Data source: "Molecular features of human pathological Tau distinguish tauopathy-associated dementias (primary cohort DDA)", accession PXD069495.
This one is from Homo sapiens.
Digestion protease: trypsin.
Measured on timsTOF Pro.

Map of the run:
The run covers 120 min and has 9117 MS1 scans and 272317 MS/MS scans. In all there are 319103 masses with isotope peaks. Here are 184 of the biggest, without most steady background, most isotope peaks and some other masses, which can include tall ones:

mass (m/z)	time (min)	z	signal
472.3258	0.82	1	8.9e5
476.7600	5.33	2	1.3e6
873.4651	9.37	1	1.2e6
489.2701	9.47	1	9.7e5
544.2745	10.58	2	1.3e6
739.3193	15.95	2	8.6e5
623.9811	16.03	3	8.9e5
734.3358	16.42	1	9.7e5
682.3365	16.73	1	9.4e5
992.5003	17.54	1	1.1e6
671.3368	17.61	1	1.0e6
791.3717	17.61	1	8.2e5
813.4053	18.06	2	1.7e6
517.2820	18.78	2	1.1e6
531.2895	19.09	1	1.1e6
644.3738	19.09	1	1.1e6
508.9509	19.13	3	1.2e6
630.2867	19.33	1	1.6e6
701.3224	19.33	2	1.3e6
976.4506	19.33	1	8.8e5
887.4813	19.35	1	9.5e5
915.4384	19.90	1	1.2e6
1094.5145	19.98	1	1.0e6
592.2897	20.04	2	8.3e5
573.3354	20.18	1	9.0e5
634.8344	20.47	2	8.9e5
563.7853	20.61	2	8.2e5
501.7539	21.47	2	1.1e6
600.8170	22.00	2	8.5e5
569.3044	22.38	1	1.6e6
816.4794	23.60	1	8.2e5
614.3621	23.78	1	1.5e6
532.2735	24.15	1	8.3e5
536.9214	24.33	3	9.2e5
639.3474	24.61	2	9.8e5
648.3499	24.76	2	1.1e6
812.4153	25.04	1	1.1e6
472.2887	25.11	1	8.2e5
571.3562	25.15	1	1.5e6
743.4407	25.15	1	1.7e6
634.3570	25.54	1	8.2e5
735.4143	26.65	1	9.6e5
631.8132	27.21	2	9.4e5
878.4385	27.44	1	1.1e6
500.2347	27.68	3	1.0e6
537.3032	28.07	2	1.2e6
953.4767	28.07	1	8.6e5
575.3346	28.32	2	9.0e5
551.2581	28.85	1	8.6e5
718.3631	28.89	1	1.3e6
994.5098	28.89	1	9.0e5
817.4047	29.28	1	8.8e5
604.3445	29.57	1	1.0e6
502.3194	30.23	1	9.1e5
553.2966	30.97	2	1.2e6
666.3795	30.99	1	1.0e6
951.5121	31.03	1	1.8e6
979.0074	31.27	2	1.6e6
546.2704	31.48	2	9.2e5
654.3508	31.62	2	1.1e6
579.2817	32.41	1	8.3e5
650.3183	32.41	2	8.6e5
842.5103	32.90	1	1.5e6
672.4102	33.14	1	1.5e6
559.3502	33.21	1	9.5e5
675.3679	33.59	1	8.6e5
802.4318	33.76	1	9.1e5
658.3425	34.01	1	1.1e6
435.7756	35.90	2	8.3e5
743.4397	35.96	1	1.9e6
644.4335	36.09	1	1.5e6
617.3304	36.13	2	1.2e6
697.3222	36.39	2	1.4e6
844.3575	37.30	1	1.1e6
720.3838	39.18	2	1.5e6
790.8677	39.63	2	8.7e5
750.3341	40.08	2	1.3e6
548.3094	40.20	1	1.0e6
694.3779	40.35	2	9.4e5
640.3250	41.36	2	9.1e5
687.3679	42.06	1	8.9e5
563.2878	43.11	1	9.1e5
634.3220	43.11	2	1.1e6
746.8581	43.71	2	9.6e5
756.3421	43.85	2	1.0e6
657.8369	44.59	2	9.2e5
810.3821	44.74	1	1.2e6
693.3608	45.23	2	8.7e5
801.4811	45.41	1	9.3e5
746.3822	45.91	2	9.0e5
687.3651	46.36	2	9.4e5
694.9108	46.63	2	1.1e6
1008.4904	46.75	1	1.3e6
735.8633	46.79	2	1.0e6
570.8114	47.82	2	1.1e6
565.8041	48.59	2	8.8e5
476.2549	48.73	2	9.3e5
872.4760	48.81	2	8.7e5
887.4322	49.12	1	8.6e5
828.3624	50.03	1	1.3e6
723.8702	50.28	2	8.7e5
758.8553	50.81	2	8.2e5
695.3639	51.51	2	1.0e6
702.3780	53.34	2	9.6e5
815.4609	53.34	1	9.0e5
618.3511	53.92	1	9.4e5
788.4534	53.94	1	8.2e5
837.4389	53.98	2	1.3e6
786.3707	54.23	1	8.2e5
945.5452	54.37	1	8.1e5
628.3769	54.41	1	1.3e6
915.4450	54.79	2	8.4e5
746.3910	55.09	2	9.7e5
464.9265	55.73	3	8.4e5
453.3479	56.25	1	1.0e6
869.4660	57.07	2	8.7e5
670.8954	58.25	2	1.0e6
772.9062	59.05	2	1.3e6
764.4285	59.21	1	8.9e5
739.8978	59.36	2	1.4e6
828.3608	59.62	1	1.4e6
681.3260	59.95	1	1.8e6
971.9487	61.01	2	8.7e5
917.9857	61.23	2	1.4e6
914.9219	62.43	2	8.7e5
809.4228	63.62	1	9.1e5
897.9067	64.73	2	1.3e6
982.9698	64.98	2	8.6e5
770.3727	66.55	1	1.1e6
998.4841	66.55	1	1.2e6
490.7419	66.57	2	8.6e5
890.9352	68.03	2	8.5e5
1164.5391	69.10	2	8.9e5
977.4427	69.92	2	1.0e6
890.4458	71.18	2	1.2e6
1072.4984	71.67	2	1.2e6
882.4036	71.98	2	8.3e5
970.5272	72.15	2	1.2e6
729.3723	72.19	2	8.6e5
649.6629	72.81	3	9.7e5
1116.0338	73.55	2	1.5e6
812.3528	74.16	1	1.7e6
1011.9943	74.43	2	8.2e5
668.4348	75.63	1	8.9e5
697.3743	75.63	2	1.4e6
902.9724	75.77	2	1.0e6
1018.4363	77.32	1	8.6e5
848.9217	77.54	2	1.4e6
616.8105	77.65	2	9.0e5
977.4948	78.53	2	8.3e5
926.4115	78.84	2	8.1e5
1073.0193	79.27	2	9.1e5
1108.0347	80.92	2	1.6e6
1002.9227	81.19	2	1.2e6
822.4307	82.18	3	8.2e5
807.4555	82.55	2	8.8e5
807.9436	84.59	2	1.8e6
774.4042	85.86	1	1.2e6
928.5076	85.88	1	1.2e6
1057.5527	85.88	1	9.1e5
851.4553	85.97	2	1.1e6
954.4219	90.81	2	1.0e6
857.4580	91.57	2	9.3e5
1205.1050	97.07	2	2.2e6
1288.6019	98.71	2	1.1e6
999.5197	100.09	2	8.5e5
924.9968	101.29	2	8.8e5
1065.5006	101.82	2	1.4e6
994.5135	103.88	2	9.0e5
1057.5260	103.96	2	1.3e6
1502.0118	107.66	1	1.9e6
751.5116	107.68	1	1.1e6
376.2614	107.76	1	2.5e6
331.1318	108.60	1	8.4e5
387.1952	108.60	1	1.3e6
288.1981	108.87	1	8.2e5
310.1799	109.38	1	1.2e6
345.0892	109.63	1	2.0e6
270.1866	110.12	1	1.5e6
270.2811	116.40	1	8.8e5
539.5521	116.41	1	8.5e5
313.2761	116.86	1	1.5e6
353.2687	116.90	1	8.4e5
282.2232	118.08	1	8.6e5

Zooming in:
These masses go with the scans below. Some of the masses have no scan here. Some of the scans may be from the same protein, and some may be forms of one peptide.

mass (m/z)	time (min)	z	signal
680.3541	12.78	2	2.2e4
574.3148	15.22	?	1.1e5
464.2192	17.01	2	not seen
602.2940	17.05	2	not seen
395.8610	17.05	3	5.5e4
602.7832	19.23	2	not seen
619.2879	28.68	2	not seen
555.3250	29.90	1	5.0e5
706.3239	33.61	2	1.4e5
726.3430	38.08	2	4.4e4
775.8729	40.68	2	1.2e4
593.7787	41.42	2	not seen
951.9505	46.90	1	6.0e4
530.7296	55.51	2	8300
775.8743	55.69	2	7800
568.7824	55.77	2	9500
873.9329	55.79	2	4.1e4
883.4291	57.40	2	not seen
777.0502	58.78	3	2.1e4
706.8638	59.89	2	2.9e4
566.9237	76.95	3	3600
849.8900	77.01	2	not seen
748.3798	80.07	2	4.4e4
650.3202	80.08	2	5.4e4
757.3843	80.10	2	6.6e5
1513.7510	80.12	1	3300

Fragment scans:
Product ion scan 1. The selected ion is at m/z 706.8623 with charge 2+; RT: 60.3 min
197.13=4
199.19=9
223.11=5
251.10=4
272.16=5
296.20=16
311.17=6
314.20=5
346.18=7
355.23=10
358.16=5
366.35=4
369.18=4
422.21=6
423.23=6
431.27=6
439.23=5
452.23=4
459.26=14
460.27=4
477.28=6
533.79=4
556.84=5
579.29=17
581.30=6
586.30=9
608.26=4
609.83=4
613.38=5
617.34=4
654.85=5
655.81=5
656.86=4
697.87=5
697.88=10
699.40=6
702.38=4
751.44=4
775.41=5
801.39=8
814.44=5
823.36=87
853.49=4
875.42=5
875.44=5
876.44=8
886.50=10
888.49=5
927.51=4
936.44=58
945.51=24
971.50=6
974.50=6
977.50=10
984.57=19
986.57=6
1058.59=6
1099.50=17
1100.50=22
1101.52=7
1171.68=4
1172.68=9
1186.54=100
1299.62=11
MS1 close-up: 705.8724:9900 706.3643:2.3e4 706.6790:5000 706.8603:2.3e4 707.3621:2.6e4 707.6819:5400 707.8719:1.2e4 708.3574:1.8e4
Top hit: IISYIDEQFER
Posterior probability: 99%
Source protein: Septin-2 (SEPTIN2, Q15019)
Peak assignments:
int(SY-CO)	223.11
int(SY)	251.10
b3-H2O	296.20
b3	314.20
int(IDE)	358.16
b4-H2O	459.26
b4	477.28
y4	579.29
y6	823.36
y7	936.44
y8	1099.50
y8 M+1	1100.50
y9	1186.54
y10	1299.62

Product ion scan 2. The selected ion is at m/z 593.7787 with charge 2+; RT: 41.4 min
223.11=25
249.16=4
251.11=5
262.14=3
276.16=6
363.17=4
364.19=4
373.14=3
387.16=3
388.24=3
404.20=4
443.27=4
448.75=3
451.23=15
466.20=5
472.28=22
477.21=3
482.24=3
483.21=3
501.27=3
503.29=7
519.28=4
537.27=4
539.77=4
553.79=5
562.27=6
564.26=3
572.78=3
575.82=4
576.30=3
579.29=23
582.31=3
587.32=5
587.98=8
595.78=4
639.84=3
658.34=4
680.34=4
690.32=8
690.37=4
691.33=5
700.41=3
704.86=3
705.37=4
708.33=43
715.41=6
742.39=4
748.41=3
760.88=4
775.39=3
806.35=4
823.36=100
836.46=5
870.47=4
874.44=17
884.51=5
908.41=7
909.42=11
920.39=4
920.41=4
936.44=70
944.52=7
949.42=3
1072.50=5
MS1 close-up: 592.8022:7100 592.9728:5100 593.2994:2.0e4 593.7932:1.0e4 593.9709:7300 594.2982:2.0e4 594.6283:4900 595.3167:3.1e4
Compared with scan 1, this peptide measures about 226.17 Da lighter. Shared peaks include scan 1's y4, y6 and y7. Moved by the same mass: that scan's b4 to 251.11 (b2 here).
Top hit: SYIDEQFER
Posterior probability: 99%
Source protein: Septin-2 (SEPTIN2, Q15019)
Peak assignments:
a2	223.11
b2	251.11
b3	364.19
int(DEQ)	373.14
y3	451.23
y4-NH3	562.27
y4	579.29
y5-H2O	690.32
y5	708.33
y6	823.36
y7	936.44

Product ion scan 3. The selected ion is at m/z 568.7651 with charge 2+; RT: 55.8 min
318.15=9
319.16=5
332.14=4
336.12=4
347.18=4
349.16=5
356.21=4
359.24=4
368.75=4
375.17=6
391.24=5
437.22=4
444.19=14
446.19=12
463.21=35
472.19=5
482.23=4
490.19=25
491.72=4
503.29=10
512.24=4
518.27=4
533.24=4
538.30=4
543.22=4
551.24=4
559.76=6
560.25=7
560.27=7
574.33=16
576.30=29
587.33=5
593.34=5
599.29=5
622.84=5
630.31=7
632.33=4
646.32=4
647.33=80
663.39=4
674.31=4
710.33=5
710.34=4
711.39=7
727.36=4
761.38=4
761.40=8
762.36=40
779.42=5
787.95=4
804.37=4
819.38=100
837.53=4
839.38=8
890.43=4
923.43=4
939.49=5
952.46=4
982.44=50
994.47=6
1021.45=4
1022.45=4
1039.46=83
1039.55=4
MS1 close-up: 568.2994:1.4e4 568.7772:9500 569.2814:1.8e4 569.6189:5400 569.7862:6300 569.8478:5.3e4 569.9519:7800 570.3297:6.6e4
Top hit: PGYGDAINC(pam)R
Posterior probability: 99%
Source protein: Septin-2 (SEPTIN2, Q15019)
Peak assignments:
b3	318.15
y2-NH3	332.14
int(YGD)	336.12
y2	349.16
b4	375.17
y3-NH3	446.19
y3	463.21
b5-H2O	472.19
b5	490.19
y8²⁺	491.72
b6-H2O	543.22
precursor-H2O²⁺	559.76
precursor-NH3²⁺	560.25
y4	576.30
y5-NH3	630.31
a7	646.32
y5	647.33
b7	674.31
y6	762.36
y7	819.38
y8	982.44
y9-H2O	1021.45
y9-NH3	1022.45
y9	1039.46

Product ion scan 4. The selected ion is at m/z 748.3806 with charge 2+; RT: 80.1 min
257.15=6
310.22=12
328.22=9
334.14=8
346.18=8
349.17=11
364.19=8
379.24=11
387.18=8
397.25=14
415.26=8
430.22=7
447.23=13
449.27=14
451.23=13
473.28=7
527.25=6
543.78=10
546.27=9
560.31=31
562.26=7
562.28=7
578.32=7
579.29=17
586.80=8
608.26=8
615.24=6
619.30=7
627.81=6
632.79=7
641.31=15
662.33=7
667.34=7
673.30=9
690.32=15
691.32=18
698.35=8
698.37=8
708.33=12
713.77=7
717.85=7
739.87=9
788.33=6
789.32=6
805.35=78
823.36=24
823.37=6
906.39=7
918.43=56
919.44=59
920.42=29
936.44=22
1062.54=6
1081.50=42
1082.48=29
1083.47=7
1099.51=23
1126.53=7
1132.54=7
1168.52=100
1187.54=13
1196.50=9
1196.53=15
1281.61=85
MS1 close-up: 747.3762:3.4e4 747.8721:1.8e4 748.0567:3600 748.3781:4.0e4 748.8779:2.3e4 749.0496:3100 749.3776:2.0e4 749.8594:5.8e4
Top hit: TIISYIDE(-h2o)QFER
Posterior probability: 55%
Other possibilities: TIISYID(-h2o)EQFER 35%
The site of the modification is ambiguous.
Source protein: Septin-2 (SEPTIN2, Q15019)
Peak assignments (best match):
b3	328.22
int(ISY-H2O)	346.18
int(ISY)	364.19
b4-H2O	397.25
b4	415.26
y3	451.23
b5-H2O	560.31
y4-NH3	562.26
b5	578.32
y4	579.29
y10-NH3²⁺	632.79
y10²⁺	641.31
y5-NH3	673.30
y5	690.32
precursor-NH3²⁺	739.87
y6-NH3	788.33
y6	805.35
y7	918.43
y7 M+1	919.44
y8	1081.50
y9	1168.52
y10	1281.61

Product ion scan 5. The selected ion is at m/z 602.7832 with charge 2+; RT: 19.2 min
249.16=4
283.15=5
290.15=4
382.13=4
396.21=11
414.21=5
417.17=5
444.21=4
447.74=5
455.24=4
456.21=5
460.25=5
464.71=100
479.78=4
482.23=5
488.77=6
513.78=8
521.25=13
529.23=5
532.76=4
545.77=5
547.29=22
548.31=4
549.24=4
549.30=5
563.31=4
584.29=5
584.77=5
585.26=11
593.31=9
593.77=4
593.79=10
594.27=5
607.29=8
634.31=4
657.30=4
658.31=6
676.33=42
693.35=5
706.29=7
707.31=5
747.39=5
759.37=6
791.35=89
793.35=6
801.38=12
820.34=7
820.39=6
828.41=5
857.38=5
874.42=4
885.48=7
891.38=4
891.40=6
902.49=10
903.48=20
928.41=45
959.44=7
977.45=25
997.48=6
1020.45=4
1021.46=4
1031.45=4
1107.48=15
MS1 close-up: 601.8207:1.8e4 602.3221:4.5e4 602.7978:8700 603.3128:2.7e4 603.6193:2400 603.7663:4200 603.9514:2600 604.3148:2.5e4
Top hit: YLHDESGLN(deam)R
Posterior probability: 95%
Source protein: Septin-2 (SEPTIN2, Q15019)
Peak assignments:
a2	249.16
y2	290.15
int(HDE)	382.13
b3-H2O	396.21
b3	414.21
y8-NH3²⁺	456.21
y4	460.25
y8²⁺	464.71
y9²⁺	521.25
b4	529.23
y5	547.29
precursor-H2O²⁺	593.77
precursor-NH3²⁺	594.27
y6-H2O	658.31
y6	676.33
y7	791.35
y8	928.41

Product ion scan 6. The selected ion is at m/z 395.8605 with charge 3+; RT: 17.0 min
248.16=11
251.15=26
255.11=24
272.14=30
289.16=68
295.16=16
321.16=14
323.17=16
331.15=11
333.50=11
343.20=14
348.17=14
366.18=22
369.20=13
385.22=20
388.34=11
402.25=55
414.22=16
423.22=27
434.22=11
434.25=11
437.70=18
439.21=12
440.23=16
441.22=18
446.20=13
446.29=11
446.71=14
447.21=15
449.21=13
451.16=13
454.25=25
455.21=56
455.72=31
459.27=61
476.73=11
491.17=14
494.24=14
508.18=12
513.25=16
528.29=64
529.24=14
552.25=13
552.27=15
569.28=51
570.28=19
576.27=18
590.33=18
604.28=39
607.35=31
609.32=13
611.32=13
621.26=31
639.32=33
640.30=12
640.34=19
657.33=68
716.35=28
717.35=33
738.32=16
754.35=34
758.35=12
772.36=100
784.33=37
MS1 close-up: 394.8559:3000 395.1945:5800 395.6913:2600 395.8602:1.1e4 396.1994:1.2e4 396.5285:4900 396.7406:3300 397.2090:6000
Compared with scan 5, the neutral mass is about 18.99 Da lighter. Recurring here: that scan's b3 and b4. Shifted by that mass, divided by the ion's charge: scan 5's y5 to 528.29, y6 to 657.33, y7 to 772.36, y8²⁺ to 455.21.
Top hit: YLHDES(-h2o)GLNR
Posterior probability: 90%
Source protein: Septin-2 (SEPTIN2, Q15019)
Peak assignments:
y2-NH3	272.14
y2	289.16
int(LHD)	366.18
y3-NH3	385.22
y3	402.25
b3	414.22
y8-H2O²⁺	446.20
y8-H2O²⁺ M+1	446.71
y8-H2O²⁺ M+2	447.21
b8²⁺	449.21
int(HDES(-h2o))	451.16
y8²⁺	455.21
y4	459.27
y5	528.29
b4	529.24
y6-H2O	639.32
y6-NH3	640.30
y6	657.33
y7-H2O	754.35
y7	772.36
b7	784.33

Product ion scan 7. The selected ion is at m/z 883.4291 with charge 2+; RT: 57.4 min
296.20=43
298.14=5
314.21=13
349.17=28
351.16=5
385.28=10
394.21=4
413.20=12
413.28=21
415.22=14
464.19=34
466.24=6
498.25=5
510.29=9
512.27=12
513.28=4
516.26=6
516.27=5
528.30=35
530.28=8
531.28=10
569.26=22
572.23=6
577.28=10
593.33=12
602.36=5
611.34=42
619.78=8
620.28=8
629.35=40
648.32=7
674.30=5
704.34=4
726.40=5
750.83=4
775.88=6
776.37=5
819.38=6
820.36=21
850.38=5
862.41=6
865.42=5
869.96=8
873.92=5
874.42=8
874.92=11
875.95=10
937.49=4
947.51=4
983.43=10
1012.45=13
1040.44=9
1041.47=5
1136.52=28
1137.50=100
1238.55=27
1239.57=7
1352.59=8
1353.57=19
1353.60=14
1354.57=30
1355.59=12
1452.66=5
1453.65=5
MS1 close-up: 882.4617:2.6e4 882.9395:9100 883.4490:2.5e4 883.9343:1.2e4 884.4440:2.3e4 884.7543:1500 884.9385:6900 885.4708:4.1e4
Top hit: LTVVDTPGYGDAIN(deam)C(pam)R
Posterior probability: 99%
Source protein: Septin-2 (SEPTIN2, Q15019)
Peak assignments:
b3-H2O	296.20
b3	314.21
y2	349.17
a4	385.28
int(VDTP)	413.20
b4	413.28
int(TVVD)	415.22
y3	464.19
b5-H2O	510.29
b5	528.30
y10²⁺	569.26
y4	577.28
b6-H2O	611.34
y11²⁺	619.78
y11²⁺ M+1	620.28
b6	629.35
y5	648.32
b7	726.40
y14²⁺	776.37
y7	820.36
precursor-H2O²⁺	874.42
precursor-NH3²⁺	874.92
y8	983.43
y9	1040.44
y10	1137.50
y11	1238.55
y12	1353.57
y12 M+1	1354.57
y13	1452.66
y13 M+1	1453.65

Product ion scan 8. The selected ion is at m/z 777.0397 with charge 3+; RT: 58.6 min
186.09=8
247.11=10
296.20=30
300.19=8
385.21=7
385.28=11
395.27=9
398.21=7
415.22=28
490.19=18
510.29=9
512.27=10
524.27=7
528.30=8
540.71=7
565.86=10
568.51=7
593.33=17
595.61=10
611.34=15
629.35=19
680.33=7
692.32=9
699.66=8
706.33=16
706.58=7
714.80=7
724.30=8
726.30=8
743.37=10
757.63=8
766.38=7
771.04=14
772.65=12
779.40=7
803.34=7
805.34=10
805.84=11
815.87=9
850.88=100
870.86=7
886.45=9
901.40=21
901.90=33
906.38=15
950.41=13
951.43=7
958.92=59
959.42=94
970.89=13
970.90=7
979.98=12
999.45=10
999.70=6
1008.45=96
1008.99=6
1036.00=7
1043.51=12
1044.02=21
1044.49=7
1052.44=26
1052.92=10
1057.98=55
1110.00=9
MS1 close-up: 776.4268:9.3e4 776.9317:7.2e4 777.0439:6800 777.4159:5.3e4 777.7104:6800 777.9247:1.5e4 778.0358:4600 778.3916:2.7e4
Relative to scan 7, this peptide measures about 563.25 Da heavier. The peaks in common include scan 7's b5 and b6. Moved by the same mass, divided by the ion's charge: that scan's y10²⁺ to 850.88 (y14²⁺ here), y11²⁺ to 901.40 (y15²⁺ here), y14²⁺ to 1057.98 (y18²⁺ here).
Top hit: LTVVDTPGYGDAINC(pam)RDC(pam)FK
Posterior probability: 90%
Source protein: Septin-2 (SEPTIN2, Q15019)
Peak assignments:
b3-H2O	296.20
int(TVV)	300.19
b4-H2O	395.27
int(PGYGD)	490.19
b5-H2O	510.29
b5	528.30
b6-H2O	611.34
b6	629.35
y11²⁺	692.32
precursor-H2O³⁺	771.04
y14²⁺	850.88
y15²⁺	901.40
y15²⁺ M+1	901.90
y16-NH3²⁺	950.41
y16²⁺	958.92
y16²⁺ M+1	959.42
y17-H2O²⁺	999.45
y17²⁺	1008.45
y18²⁺	1057.98

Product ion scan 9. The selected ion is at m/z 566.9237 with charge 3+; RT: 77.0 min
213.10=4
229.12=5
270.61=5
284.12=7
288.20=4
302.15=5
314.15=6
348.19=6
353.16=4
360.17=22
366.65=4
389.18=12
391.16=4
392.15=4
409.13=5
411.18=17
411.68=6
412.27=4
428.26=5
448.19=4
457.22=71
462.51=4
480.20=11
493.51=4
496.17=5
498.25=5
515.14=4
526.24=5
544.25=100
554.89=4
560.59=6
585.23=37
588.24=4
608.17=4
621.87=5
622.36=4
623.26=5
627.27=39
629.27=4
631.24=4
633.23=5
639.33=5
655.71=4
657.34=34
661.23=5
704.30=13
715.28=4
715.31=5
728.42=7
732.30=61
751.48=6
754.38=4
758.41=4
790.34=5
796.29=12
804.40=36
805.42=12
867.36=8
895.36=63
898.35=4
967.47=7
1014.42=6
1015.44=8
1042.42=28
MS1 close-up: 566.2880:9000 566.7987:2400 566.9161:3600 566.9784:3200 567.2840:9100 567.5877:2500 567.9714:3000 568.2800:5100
Top hit: VHC(pam)C(pam)FYFISPFGH
Posterior probability: 99%
Source protein: Septin-2 (SEPTIN2, Q15019)
Peak assignments:
y2	213.10
y4²⁺	229.12
int(PFG)	302.15
int(FIS)	348.19
y3	360.17
b5²⁺	366.65
int(SPFG)	389.18
b3	411.18
b6²⁺	448.19
y4	457.22
int(C(pam)C(pam)F)	496.17
y5-H2O	526.24
y5	544.25
b4	585.23
int(HC(pam)C(pam)F)	633.23
y6-H2O	639.33
y6	657.34
a5	704.30
b5	732.30
y7	804.40
a6	867.36
b6	895.36
y8	967.47
b7	1042.42

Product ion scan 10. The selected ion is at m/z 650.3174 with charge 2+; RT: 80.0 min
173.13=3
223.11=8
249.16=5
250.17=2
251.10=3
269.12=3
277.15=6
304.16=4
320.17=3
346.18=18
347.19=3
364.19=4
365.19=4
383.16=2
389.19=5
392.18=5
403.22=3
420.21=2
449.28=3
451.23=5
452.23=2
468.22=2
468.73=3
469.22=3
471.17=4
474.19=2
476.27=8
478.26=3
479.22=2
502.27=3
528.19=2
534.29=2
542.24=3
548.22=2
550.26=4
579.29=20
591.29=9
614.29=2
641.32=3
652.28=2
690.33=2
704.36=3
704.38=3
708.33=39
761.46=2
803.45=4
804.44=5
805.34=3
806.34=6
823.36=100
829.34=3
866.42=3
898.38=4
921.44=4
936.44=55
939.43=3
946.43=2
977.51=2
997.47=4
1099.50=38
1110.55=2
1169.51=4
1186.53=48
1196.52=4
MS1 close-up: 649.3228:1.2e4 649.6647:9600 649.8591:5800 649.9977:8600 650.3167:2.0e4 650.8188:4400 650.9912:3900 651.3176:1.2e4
Compared with scan 2, the neutral mass is about 113.08 Da heavier. Shared peaks include that scan's y3, y4, y5, y6 and y7. Moved by the same mass: scan 2's b2 to 364.19 (b3 here).
Top hit: ISYIDEQFER
Posterior probability: 99%
Source protein: Septin-2 (SEPTIN2, Q15019)
Peak assignments:
a2	173.13
int(SY-CO)	223.11
int(YI-CO)	249.16
int(SY)	251.10
int(YI)	277.15
y2	304.16
b3-H2O	346.18
b3	364.19
int(YID)	392.18
y3	451.23
y7²⁺	468.73
y8²⁺	550.26
y4	579.29
precursor-H2O²⁺	641.32
y5-H2O	690.33
y5	708.33
y6-H2O	805.34
y6-NH3	806.34
y6	823.36
y7	936.44
y8	1099.50
y9-NH3	1169.51
y9	1186.53

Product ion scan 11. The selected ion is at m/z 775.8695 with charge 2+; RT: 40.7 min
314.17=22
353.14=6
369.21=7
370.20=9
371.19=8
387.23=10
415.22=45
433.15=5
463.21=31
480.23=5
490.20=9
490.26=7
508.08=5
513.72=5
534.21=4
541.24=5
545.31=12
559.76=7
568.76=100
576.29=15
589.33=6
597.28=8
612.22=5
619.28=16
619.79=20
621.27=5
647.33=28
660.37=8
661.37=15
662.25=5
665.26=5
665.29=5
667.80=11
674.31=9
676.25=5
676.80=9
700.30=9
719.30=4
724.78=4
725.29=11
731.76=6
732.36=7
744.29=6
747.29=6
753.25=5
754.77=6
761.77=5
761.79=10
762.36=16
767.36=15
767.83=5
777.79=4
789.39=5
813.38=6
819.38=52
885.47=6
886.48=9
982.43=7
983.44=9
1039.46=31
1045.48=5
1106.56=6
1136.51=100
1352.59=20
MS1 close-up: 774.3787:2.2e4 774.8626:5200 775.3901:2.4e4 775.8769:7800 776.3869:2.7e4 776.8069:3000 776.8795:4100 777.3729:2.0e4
Relative to scan 3, this peptide measures about 414.21 Da heavier. Shared peaks include scan 3's y3, y4, y5, y6, y7, y8 and y9. Moved by the same mass: that scan's b3 to 732.36 (b7 here), b4 to 789.39 (b8 here).
Top hit: VVDTPGYGDAINC(pam)R
Posterior probability: 99%
Source protein: Septin-2 (SEPTIN2, Q15019)
Peak assignments:
b3	314.17
b4	415.22
y3	463.21
int(PGYGD)	490.20
y10-H2O²⁺	559.76
y10²⁺	568.76
y4	576.29
y11²⁺	619.28
y11²⁺ M+1	619.79
y5	647.33
y12-H2O²⁺	667.80
y12²⁺	676.80
b7	732.36
y6	762.36
precursor-NH3²⁺	767.36
b8	789.39
y7	819.38
y8	982.43
y9	1039.46
y10	1136.51
y12	1352.59

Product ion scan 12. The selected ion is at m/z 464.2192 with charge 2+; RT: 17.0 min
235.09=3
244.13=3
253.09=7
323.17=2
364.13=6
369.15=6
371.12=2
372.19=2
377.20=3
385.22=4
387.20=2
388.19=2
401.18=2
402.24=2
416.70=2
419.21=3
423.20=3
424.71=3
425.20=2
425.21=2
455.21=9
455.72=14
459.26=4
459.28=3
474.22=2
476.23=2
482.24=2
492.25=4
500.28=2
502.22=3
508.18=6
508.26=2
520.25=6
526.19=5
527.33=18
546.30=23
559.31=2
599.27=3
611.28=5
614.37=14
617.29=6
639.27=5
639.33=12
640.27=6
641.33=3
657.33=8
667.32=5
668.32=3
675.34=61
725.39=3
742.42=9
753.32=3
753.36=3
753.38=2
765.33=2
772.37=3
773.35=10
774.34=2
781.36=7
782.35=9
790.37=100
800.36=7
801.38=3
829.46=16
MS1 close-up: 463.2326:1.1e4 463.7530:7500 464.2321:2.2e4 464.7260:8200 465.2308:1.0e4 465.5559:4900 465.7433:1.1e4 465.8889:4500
Compared with scan 6, the neutral mass is about 258.14 Da lighter. Shared peaks include that scan's y3 and y4. Shifted by that mass: scan 6's b7 to 526.19 (b5 here).
Top hit: HDESGLNR
Posterior probability: 99%
Source protein: Septin-2 (SEPTIN2, Q15019)
Peak assignments:
b4²⁺	235.09
b2	253.09
b3-H2O	364.13
int(SGLN)	372.19
y3-NH3	385.22
y3	402.24
precursor-H2O²⁺	455.21
y4	459.26
b5-H2O	508.18
b5	526.19
y5	546.30
a6	611.28
b6	639.27
y6-H2O	657.33
y6	675.34
b7	753.32
y7	790.37

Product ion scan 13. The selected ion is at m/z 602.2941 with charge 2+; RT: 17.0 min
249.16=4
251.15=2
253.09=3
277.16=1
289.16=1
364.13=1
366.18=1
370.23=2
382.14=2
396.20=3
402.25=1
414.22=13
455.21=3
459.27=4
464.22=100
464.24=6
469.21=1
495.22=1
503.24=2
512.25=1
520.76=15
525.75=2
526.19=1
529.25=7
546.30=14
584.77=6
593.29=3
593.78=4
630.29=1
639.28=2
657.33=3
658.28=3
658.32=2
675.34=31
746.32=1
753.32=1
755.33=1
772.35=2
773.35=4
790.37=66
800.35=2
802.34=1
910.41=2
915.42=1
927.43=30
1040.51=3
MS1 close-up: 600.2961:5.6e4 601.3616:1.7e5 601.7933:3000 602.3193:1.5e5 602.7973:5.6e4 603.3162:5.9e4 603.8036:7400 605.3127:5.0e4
Compared with scan 5, this peptide measures about 0.98 Da lighter. The peaks in common include scan 5's b3 and b4. Shifted by that mass: scan 5's y2 to 289.16, y4 to 459.27, y5 to 546.30, y6 to 675.34, y7 to 790.37.
Top hit: YLHDESGLNR
Posterior probability: 99%
Source protein: Septin-2 (SEPTIN2, Q15019)
Peak assignments:
a2	249.16
int(LH)	251.15
int(HD)	253.09
b2	277.16
y2	289.16
int(HDE-H2O)	364.13
int(LHD)	366.18
int(HDE)	382.14
b3-H2O	396.20
y3	402.25
b3	414.22
y8-H2O²⁺	455.21
y4	459.27
y8²⁺	464.22
int(LHDE)	495.22
y9-NH3²⁺	512.25
y9²⁺	520.76
b4	529.25
y5	546.30
precursor-H2O²⁺	593.29
precursor-NH3²⁺	593.78
a5	630.29
y6-H2O	657.33
b5	658.28
y6-NH3	658.32
y6	675.34
y7-H2O	772.35
y7-NH3	773.35
y7	790.37
b7	802.34
y8-NH3	910.41
b8	915.42
y8	927.43
y9	1040.51

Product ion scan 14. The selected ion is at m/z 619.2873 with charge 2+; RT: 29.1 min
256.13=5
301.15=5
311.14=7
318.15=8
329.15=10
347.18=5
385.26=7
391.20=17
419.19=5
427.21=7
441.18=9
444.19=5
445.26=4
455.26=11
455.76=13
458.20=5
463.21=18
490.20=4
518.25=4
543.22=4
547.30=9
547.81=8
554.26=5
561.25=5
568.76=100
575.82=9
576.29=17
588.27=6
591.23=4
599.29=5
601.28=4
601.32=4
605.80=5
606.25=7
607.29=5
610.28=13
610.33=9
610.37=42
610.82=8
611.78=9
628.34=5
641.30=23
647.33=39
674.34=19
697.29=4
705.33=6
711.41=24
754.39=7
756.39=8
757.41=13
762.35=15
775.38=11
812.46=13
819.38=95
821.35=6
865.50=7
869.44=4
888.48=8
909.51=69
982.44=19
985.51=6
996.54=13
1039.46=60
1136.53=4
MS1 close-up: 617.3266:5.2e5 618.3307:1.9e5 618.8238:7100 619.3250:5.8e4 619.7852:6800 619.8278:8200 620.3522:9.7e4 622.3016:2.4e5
Relative to scan 3, the neutral mass is about 101.04 Da heavier. The peaks in common include scan 3's y3, y4, y5, y6, y7, y8 and y9. Shifted by that mass: scan 3's b3 to 419.19 (b4 here), b5 to 591.23 (b6 here).
Top hit: TPGYGDAINC(pam)R
Posterior probability: 99%
Source protein: Septin-2 (SEPTIN2, Q15019)
Peak assignments:
b3	256.13
int(PGY)	318.15
a4	391.20
b4	419.19
b5-H2O	458.20
y3	463.21
y10²⁺	568.76
y4	576.29
b6	591.23
precursor-H2O²⁺	610.28
y5	647.33
y6	762.35
y7	819.38
y8	982.44
y9	1039.46
y10	1136.53

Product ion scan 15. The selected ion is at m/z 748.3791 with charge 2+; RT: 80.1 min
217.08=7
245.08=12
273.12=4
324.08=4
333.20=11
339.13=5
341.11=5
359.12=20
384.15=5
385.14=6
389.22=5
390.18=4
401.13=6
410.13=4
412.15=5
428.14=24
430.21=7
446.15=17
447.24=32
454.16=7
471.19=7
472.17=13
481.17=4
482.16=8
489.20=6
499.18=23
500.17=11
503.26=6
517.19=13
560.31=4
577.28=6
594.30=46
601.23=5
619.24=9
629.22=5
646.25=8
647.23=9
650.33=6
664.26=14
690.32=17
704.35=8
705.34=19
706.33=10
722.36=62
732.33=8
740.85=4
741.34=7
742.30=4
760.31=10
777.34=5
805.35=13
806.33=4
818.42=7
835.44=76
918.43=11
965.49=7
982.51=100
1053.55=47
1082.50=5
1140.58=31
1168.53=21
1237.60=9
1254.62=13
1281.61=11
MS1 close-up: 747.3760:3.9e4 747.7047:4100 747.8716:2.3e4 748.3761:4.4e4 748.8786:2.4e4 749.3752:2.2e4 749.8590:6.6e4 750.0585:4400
Top hit: TIISYIDEQFE(-h2o)R
Posterior probability: 20%
Other possibilities: TIISYIDE(-h2o)QFER 20%
The site of the modification is ambiguous.
Source protein: Septin-2 (SEPTIN2, Q15019), if the peptide is right
Peak assignments (best match):
b5-H2O	560.31
y5	690.32
y6	805.35
y7	918.43
y9	1168.53
y10	1281.61

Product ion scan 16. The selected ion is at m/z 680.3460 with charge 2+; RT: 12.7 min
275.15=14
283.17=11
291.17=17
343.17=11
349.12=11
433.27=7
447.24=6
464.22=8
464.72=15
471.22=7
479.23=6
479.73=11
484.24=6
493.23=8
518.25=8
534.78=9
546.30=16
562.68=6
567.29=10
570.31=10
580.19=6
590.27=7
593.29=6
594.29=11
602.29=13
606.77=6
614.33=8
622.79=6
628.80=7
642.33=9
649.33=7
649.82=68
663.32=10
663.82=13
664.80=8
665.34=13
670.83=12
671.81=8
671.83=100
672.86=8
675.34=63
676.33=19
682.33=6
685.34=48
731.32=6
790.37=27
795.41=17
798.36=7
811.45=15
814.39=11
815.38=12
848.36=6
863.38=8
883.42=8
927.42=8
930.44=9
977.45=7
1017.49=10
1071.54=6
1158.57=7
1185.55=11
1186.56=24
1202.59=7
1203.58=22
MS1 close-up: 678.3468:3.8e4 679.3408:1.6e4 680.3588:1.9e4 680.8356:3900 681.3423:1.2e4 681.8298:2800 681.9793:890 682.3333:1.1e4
Against scan 13, this peptide measures about 156.10 Da heavier. Shared peaks include scan 13's y5, y6, y7, y8 and y8²⁺. Moved by the same mass: that scan's b3 to 570.31 (b4 here), b4 to 685.34 (b5 here), b5 to 814.39 (b6 here), b8 to 1071.54 (b9 here).
Top hit: RYLHDESGLNR
Posterior probability: 99%
Source protein: Septin-2 (SEPTIN2, Q15019)
Peak assignments:
b5²⁺	343.17
y8²⁺	464.22
b8²⁺	479.73
y5	546.30
b4	570.31
b10²⁺	593.29
y10²⁺	602.29
precursor-NH3²⁺	671.83
y6	675.34
b5	685.34
y7	790.37
b6	814.39
b7-H2O	883.42
y8	927.42
b9	1071.54
b10	1185.55
y10-NH3	1186.56
y10	1203.58

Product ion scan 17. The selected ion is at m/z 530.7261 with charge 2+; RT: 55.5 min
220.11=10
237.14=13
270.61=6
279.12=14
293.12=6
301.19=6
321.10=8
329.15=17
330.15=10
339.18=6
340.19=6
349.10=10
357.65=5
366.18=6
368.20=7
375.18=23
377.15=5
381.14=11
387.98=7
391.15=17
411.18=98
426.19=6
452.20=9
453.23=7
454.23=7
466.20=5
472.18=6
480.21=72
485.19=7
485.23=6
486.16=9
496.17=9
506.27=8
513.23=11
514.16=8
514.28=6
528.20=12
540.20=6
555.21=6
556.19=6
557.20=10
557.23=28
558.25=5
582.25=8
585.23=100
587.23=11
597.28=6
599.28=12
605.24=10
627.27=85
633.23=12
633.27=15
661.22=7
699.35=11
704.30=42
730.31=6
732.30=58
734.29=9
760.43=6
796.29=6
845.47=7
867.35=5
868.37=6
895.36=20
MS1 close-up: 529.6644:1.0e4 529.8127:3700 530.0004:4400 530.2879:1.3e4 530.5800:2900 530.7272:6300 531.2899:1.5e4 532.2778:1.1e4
Relative to scan 9, the neutral mass is about 638.31 Da lighter. The peaks in common include that scan's b3, b4, b5 and b6. Shifted by that mass: that scan's y8 to 329.15 (y2 here).
Top hit: VHC(pam)C(pam)FYF
Posterior probability: 95%
Source protein: Septin-2 (SEPTIN2, Q15019)
Peak assignments:
b2	237.14
y2	329.15
b5-H2O²⁺	357.65
b3	411.18
int(C(pam)FY)	485.19
int(HC(pam)C(pam))	486.16
int(C(pam)C(pam)F)	496.17
a4	557.23
b4	585.23
int(HC(pam)C(pam)F)	633.23
a5	704.30
b5	732.30
b6	895.36

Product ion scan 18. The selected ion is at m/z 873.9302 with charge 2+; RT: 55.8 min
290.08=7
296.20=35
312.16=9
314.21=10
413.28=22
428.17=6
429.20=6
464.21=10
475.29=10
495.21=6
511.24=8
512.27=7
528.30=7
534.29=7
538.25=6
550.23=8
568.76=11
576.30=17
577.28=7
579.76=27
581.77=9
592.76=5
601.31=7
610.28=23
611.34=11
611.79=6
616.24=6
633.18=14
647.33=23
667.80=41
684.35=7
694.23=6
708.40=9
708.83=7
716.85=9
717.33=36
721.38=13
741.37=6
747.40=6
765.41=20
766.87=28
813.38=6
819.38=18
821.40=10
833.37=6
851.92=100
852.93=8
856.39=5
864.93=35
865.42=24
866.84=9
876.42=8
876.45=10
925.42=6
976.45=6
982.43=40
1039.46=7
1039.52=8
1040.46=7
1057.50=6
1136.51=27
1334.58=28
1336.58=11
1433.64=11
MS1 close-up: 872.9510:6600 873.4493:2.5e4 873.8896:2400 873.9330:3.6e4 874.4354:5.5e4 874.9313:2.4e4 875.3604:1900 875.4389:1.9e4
Relative to scan 7, this peptide measures about 19.00 Da lighter. Shared peaks include that scan's b3, b4 and b5. Shifted by that mass, divided by the ion's charge: scan 7's y11²⁺ to 610.28, y12 to 1334.58, y13 to 1433.64, y14²⁺ to 766.87.
Top hit: LTVVDT(-h2o)PGYGDAINC(pam)R
Posterior probability: 90%
Source protein: Septin-2 (SEPTIN2, Q15019)
Peak assignments:
b3-H2O	296.20
b3	314.21
b4	413.28
b5	528.30
y10²⁺	568.76
y4	576.30
y11²⁺	610.28
b6	611.34
y5	647.33
y12²⁺	667.80
b7	708.40
y13²⁺	717.33
b8-H2O	747.40
b8	765.41
y14²⁺	766.87
y7	819.38
precursor-H2O²⁺	864.93
precursor-NH3²⁺	865.42
y8	982.43
y9	1039.46
y9 M+1	1040.46
y10	1136.51
y12	1334.58
y13	1433.64

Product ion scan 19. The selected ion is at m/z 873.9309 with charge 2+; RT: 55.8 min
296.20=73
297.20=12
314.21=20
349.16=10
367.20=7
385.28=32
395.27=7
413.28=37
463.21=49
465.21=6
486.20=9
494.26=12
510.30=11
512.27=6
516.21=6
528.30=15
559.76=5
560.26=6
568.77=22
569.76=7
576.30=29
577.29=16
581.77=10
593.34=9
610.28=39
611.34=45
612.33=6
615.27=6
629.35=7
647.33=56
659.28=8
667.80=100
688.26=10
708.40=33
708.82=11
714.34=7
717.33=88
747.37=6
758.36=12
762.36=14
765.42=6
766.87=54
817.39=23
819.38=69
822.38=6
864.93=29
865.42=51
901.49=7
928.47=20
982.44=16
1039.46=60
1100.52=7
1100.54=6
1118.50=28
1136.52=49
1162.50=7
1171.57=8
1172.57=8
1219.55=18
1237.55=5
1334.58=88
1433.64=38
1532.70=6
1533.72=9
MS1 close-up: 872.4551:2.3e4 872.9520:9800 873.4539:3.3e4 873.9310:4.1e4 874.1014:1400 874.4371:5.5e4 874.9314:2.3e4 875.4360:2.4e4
Same precursor as scan 18 and at about the same time. Recurring here: that scan's y10, y10²⁺, y11²⁺, y12, y12²⁺, y13, y13²⁺ and y14²⁺.
Top hit: LTVVDT(-h2o)PGYGDAINC(pam)R
Posterior probability: 90%
Source protein: Septin-2 (SEPTIN2, Q15019)
Peak assignments:
b3-H2O	296.20
b3	314.21
y2	349.16
a4	385.28
b4-H2O	395.27
b4	413.28
y3	463.21
b5-H2O	510.30
b5	528.30
y10-H2O²⁺	559.76
y10-NH3²⁺	560.26
y10²⁺	568.77
y4	576.30
b6-H2O	593.34
y11²⁺	610.28
b6	611.34
y5	647.33
y12-NH3²⁺	659.28
y12²⁺	667.80
b7	708.40
y13-NH3²⁺	708.82
y13²⁺	717.33
y14-NH3²⁺	758.36
y6	762.36
b8	765.42
y14²⁺	766.87
y15²⁺	817.39
y7	819.38
precursor-H2O²⁺	864.93
precursor-NH3²⁺	865.42
b9	928.47
y8	982.44
y9	1039.46
b11	1100.52
y10-H2O	1118.50
y10	1136.52
b12	1171.57
b12 M+1	1172.57
y11	1219.55
y12	1334.58
y13	1433.64
y14	1532.70
y14 M+1	1533.72

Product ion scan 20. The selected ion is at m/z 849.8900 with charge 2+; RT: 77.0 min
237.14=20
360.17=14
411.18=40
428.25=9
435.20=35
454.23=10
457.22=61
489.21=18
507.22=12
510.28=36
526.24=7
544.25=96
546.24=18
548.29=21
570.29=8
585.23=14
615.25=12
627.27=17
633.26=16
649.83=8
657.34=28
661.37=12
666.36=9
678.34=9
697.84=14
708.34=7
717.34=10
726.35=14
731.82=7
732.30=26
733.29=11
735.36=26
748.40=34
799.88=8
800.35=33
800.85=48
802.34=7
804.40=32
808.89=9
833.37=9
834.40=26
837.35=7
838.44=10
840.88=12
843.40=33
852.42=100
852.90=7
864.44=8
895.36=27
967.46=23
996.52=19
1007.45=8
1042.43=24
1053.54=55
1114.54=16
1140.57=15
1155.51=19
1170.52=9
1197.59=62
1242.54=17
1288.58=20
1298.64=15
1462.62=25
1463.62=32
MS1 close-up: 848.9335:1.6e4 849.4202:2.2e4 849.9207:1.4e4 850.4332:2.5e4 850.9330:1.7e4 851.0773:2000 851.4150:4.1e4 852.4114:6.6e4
The same neutral mass as scan 9, at another charge and at about the same time. Recurring here: scan 9's b6, b7, y3, y4, y5, y6, y7 and y8.
Top hit: VHC(pam)C(pam)FYFISPFGH
Posterior probability: 99%
Source protein: Septin-2 (SEPTIN2, Q15019)
Peak assignments:
b2	237.14
y3	360.17
b3	411.18
y4	457.22
y5-H2O	526.24
y5	544.25
b4	585.23
y6	657.34
y11²⁺	731.82
b5	732.30
y12²⁺	800.35
y12²⁺ M+1	800.85
y7	804.40
precursor-H2O²⁺	840.88
b6	895.36
y8	967.46
b7	1042.43
y9	1114.54
b8	1155.51
b9	1242.54
y10	1288.58
y11	1462.62
y11 M+1	1463.62

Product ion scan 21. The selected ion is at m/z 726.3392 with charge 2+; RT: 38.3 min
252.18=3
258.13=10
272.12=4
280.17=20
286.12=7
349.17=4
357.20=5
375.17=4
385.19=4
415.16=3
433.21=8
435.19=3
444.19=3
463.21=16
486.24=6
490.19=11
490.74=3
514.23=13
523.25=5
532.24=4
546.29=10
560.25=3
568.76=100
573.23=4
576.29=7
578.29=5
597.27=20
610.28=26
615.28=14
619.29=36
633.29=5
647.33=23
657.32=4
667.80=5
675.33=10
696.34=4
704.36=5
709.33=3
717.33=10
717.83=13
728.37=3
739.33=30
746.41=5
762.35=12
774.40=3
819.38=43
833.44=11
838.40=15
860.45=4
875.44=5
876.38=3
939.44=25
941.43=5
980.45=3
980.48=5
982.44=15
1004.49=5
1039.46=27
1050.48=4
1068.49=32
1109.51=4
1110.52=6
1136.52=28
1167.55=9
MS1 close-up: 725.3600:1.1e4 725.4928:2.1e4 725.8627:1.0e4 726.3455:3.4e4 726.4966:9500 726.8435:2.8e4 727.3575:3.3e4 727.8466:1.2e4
Against scan 11, the neutral mass is about 99.06 Da lighter. Shared peaks include scan 11's y5, y6, y7, y8, y9, y10, y10²⁺ and y11²⁺. Shifted by that mass: scan 11's b7 to 633.29 (b6 here).
Top hit: VDTPGYGDAINC(pam)R
Posterior probability: 99%
Source protein: Septin-2 (SEPTIN2, Q15019)
Peak assignments:
y2	349.17
int(PGYG)	375.17
y3	463.21
int(PGYGD)	490.19
y10-NH3²⁺	560.25
y10²⁺	568.76
y4	576.29
y11-H2O²⁺	610.28
b6-H2O	615.28
y11²⁺	619.29
b6	633.29
y5	647.33
precursor-H2O²⁺	717.33
precursor-H2O²⁺ M+1	717.83
y6	762.35
y7	819.38
b9	876.38
y8	982.44
y9	1039.46
y10	1136.52

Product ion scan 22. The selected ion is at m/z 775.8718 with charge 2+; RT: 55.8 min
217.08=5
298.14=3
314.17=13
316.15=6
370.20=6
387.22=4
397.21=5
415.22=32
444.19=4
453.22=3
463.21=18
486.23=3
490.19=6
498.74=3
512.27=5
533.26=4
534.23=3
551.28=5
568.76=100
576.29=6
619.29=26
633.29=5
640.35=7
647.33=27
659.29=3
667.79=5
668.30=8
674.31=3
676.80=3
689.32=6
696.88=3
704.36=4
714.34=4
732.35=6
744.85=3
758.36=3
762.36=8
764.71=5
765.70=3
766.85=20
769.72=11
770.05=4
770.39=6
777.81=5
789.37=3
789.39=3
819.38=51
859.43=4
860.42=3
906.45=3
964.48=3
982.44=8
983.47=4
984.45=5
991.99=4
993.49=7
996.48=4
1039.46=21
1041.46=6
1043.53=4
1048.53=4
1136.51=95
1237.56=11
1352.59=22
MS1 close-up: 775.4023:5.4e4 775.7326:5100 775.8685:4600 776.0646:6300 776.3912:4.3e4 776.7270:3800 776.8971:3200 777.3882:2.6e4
Same precursor as scan 11, but 15 min later. The peaks in common include that scan's y7, y8, y9, y10, y10²⁺, y11²⁺, y12 and y12²⁺.
Top hit: VVDTPGYGDAINC(pam)R
Posterior probability: 99%
Source protein: Septin-2 (SEPTIN2, Q15019)
Peak assignments:
int(DT)	217.08
int(VDT-H2O)	298.14
b3	314.17
int(VDT)	316.15
a4	387.22
b4-H2O	397.21
b4	415.22
y3	463.21
int(PGYGD)	490.19
b5	512.27
b6-H2O	551.28
y10²⁺	568.76
y4	576.29
y11²⁺	619.29
y5	647.33
y12-H2O²⁺	667.79
y12-H2O²⁺ M+1	668.30
y12²⁺	676.80
a7	704.36
b7-H2O	714.34
b7	732.35
y6	762.36
precursor-H2O²⁺	766.85
b8	789.37
y7	819.38
y8	982.44
y9	1039.46
y10	1136.51
y11	1237.56
y12	1352.59

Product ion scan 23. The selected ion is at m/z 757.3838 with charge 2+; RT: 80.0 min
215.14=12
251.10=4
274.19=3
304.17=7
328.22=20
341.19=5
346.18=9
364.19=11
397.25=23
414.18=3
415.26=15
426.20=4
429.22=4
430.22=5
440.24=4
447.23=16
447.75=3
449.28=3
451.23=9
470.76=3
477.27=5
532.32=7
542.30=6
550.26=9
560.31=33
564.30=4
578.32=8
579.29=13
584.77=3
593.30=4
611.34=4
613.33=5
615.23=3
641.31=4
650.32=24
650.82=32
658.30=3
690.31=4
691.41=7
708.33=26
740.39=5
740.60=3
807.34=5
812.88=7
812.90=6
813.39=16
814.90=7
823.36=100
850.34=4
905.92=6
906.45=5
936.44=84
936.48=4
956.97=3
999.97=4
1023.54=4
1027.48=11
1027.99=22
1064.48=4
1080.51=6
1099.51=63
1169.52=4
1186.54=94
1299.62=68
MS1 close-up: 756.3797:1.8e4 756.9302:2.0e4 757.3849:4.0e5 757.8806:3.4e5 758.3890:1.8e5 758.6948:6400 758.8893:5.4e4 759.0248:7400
Compared with scan 1, this peptide measures about 101.04 Da heavier. The peaks in common include scan 1's y4, y6, y7, y8, y9 and y10. Shifted by that mass: that scan's b3 to 415.26 (b4 here), b4 to 578.32 (b5 here).
Top hit: TIISYIDEQFER
Posterior probability: 99%
Source protein: Septin-2 (SEPTIN2, Q15019)
Peak assignments:
b2	215.14
int(SY)	251.10
y2	304.17
b3	328.22
int(ISY-H2O)	346.18
int(ISY)	364.19
b4-H2O	397.25
b4	415.26
y3	451.23
int(IISY)	477.27
y8²⁺	550.26
b5-H2O	560.31
b5	578.32
y4	579.29
y9-H2O²⁺	584.77
y10-H2O²⁺	641.31
y10²⁺	650.32
y10²⁺ M+1	650.82
y5-H2O	690.31
b6	691.41
y5	708.33
y6	823.36
y7	936.44
y8	1099.51
y9-NH3	1169.52
y9	1186.54
y10	1299.62

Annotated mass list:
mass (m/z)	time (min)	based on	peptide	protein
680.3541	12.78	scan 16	RYLHDESGLNR	SEPTIN2
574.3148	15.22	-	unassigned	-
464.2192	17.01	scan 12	HDESGLNR	SEPTIN2
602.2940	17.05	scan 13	YLHDESGLNR	SEPTIN2
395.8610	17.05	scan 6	YLHDES(-h2o)GLNR	SEPTIN2
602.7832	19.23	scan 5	YLHDESGLN(deam)R	SEPTIN2
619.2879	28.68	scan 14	TPGYGDAINC(pam)R	SEPTIN2
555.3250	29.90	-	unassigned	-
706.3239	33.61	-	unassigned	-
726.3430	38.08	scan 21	VDTPGYGDAINC(pam)R	SEPTIN2
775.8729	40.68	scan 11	VVDTPGYGDAINC(pam)R	SEPTIN2
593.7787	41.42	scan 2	SYIDEQFER	SEPTIN2
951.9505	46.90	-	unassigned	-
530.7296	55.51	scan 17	VHC(pam)C(pam)FYF	SEPTIN2
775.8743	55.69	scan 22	VVDTPGYGDAINC(pam)R	SEPTIN2
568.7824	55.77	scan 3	PGYGDAINC(pam)R	SEPTIN2
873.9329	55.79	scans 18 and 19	LTVVDT(-h2o)PGYGDAINC(pam)R	SEPTIN2
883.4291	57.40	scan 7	LTVVDTPGYGDAIN(deam)C(pam)R	SEPTIN2
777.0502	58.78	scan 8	LTVVDTPGYGDAINC(pam)RDC(pam)FK	SEPTIN2
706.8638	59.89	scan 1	IISYIDEQFER	SEPTIN2
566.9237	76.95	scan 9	VHC(pam)C(pam)FYFISPFGH	SEPTIN2
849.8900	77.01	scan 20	VHC(pam)C(pam)FYFISPFGH	SEPTIN2
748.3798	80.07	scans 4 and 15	TIISYIDE(-h2o)QFER (site uncertain)	SEPTIN2
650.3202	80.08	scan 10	ISYIDEQFER	SEPTIN2
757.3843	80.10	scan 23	TIISYIDEQFER	SEPTIN2
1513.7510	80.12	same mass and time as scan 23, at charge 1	TIISYIDEQFER	SEPTIN2

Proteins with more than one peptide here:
- Scans 1, 2, 3, 4, 5, 6, 7, 8, 9, 10, 11, 12, 13, 14, 16, 17, 18, 19, 20, 21, 22 and 23: 15 peptides of Septin-2 (SEPTIN2, Q15019). These scans cover residues 97-138 and 146-158 of its 361 residues. Scan 15 may belong here too.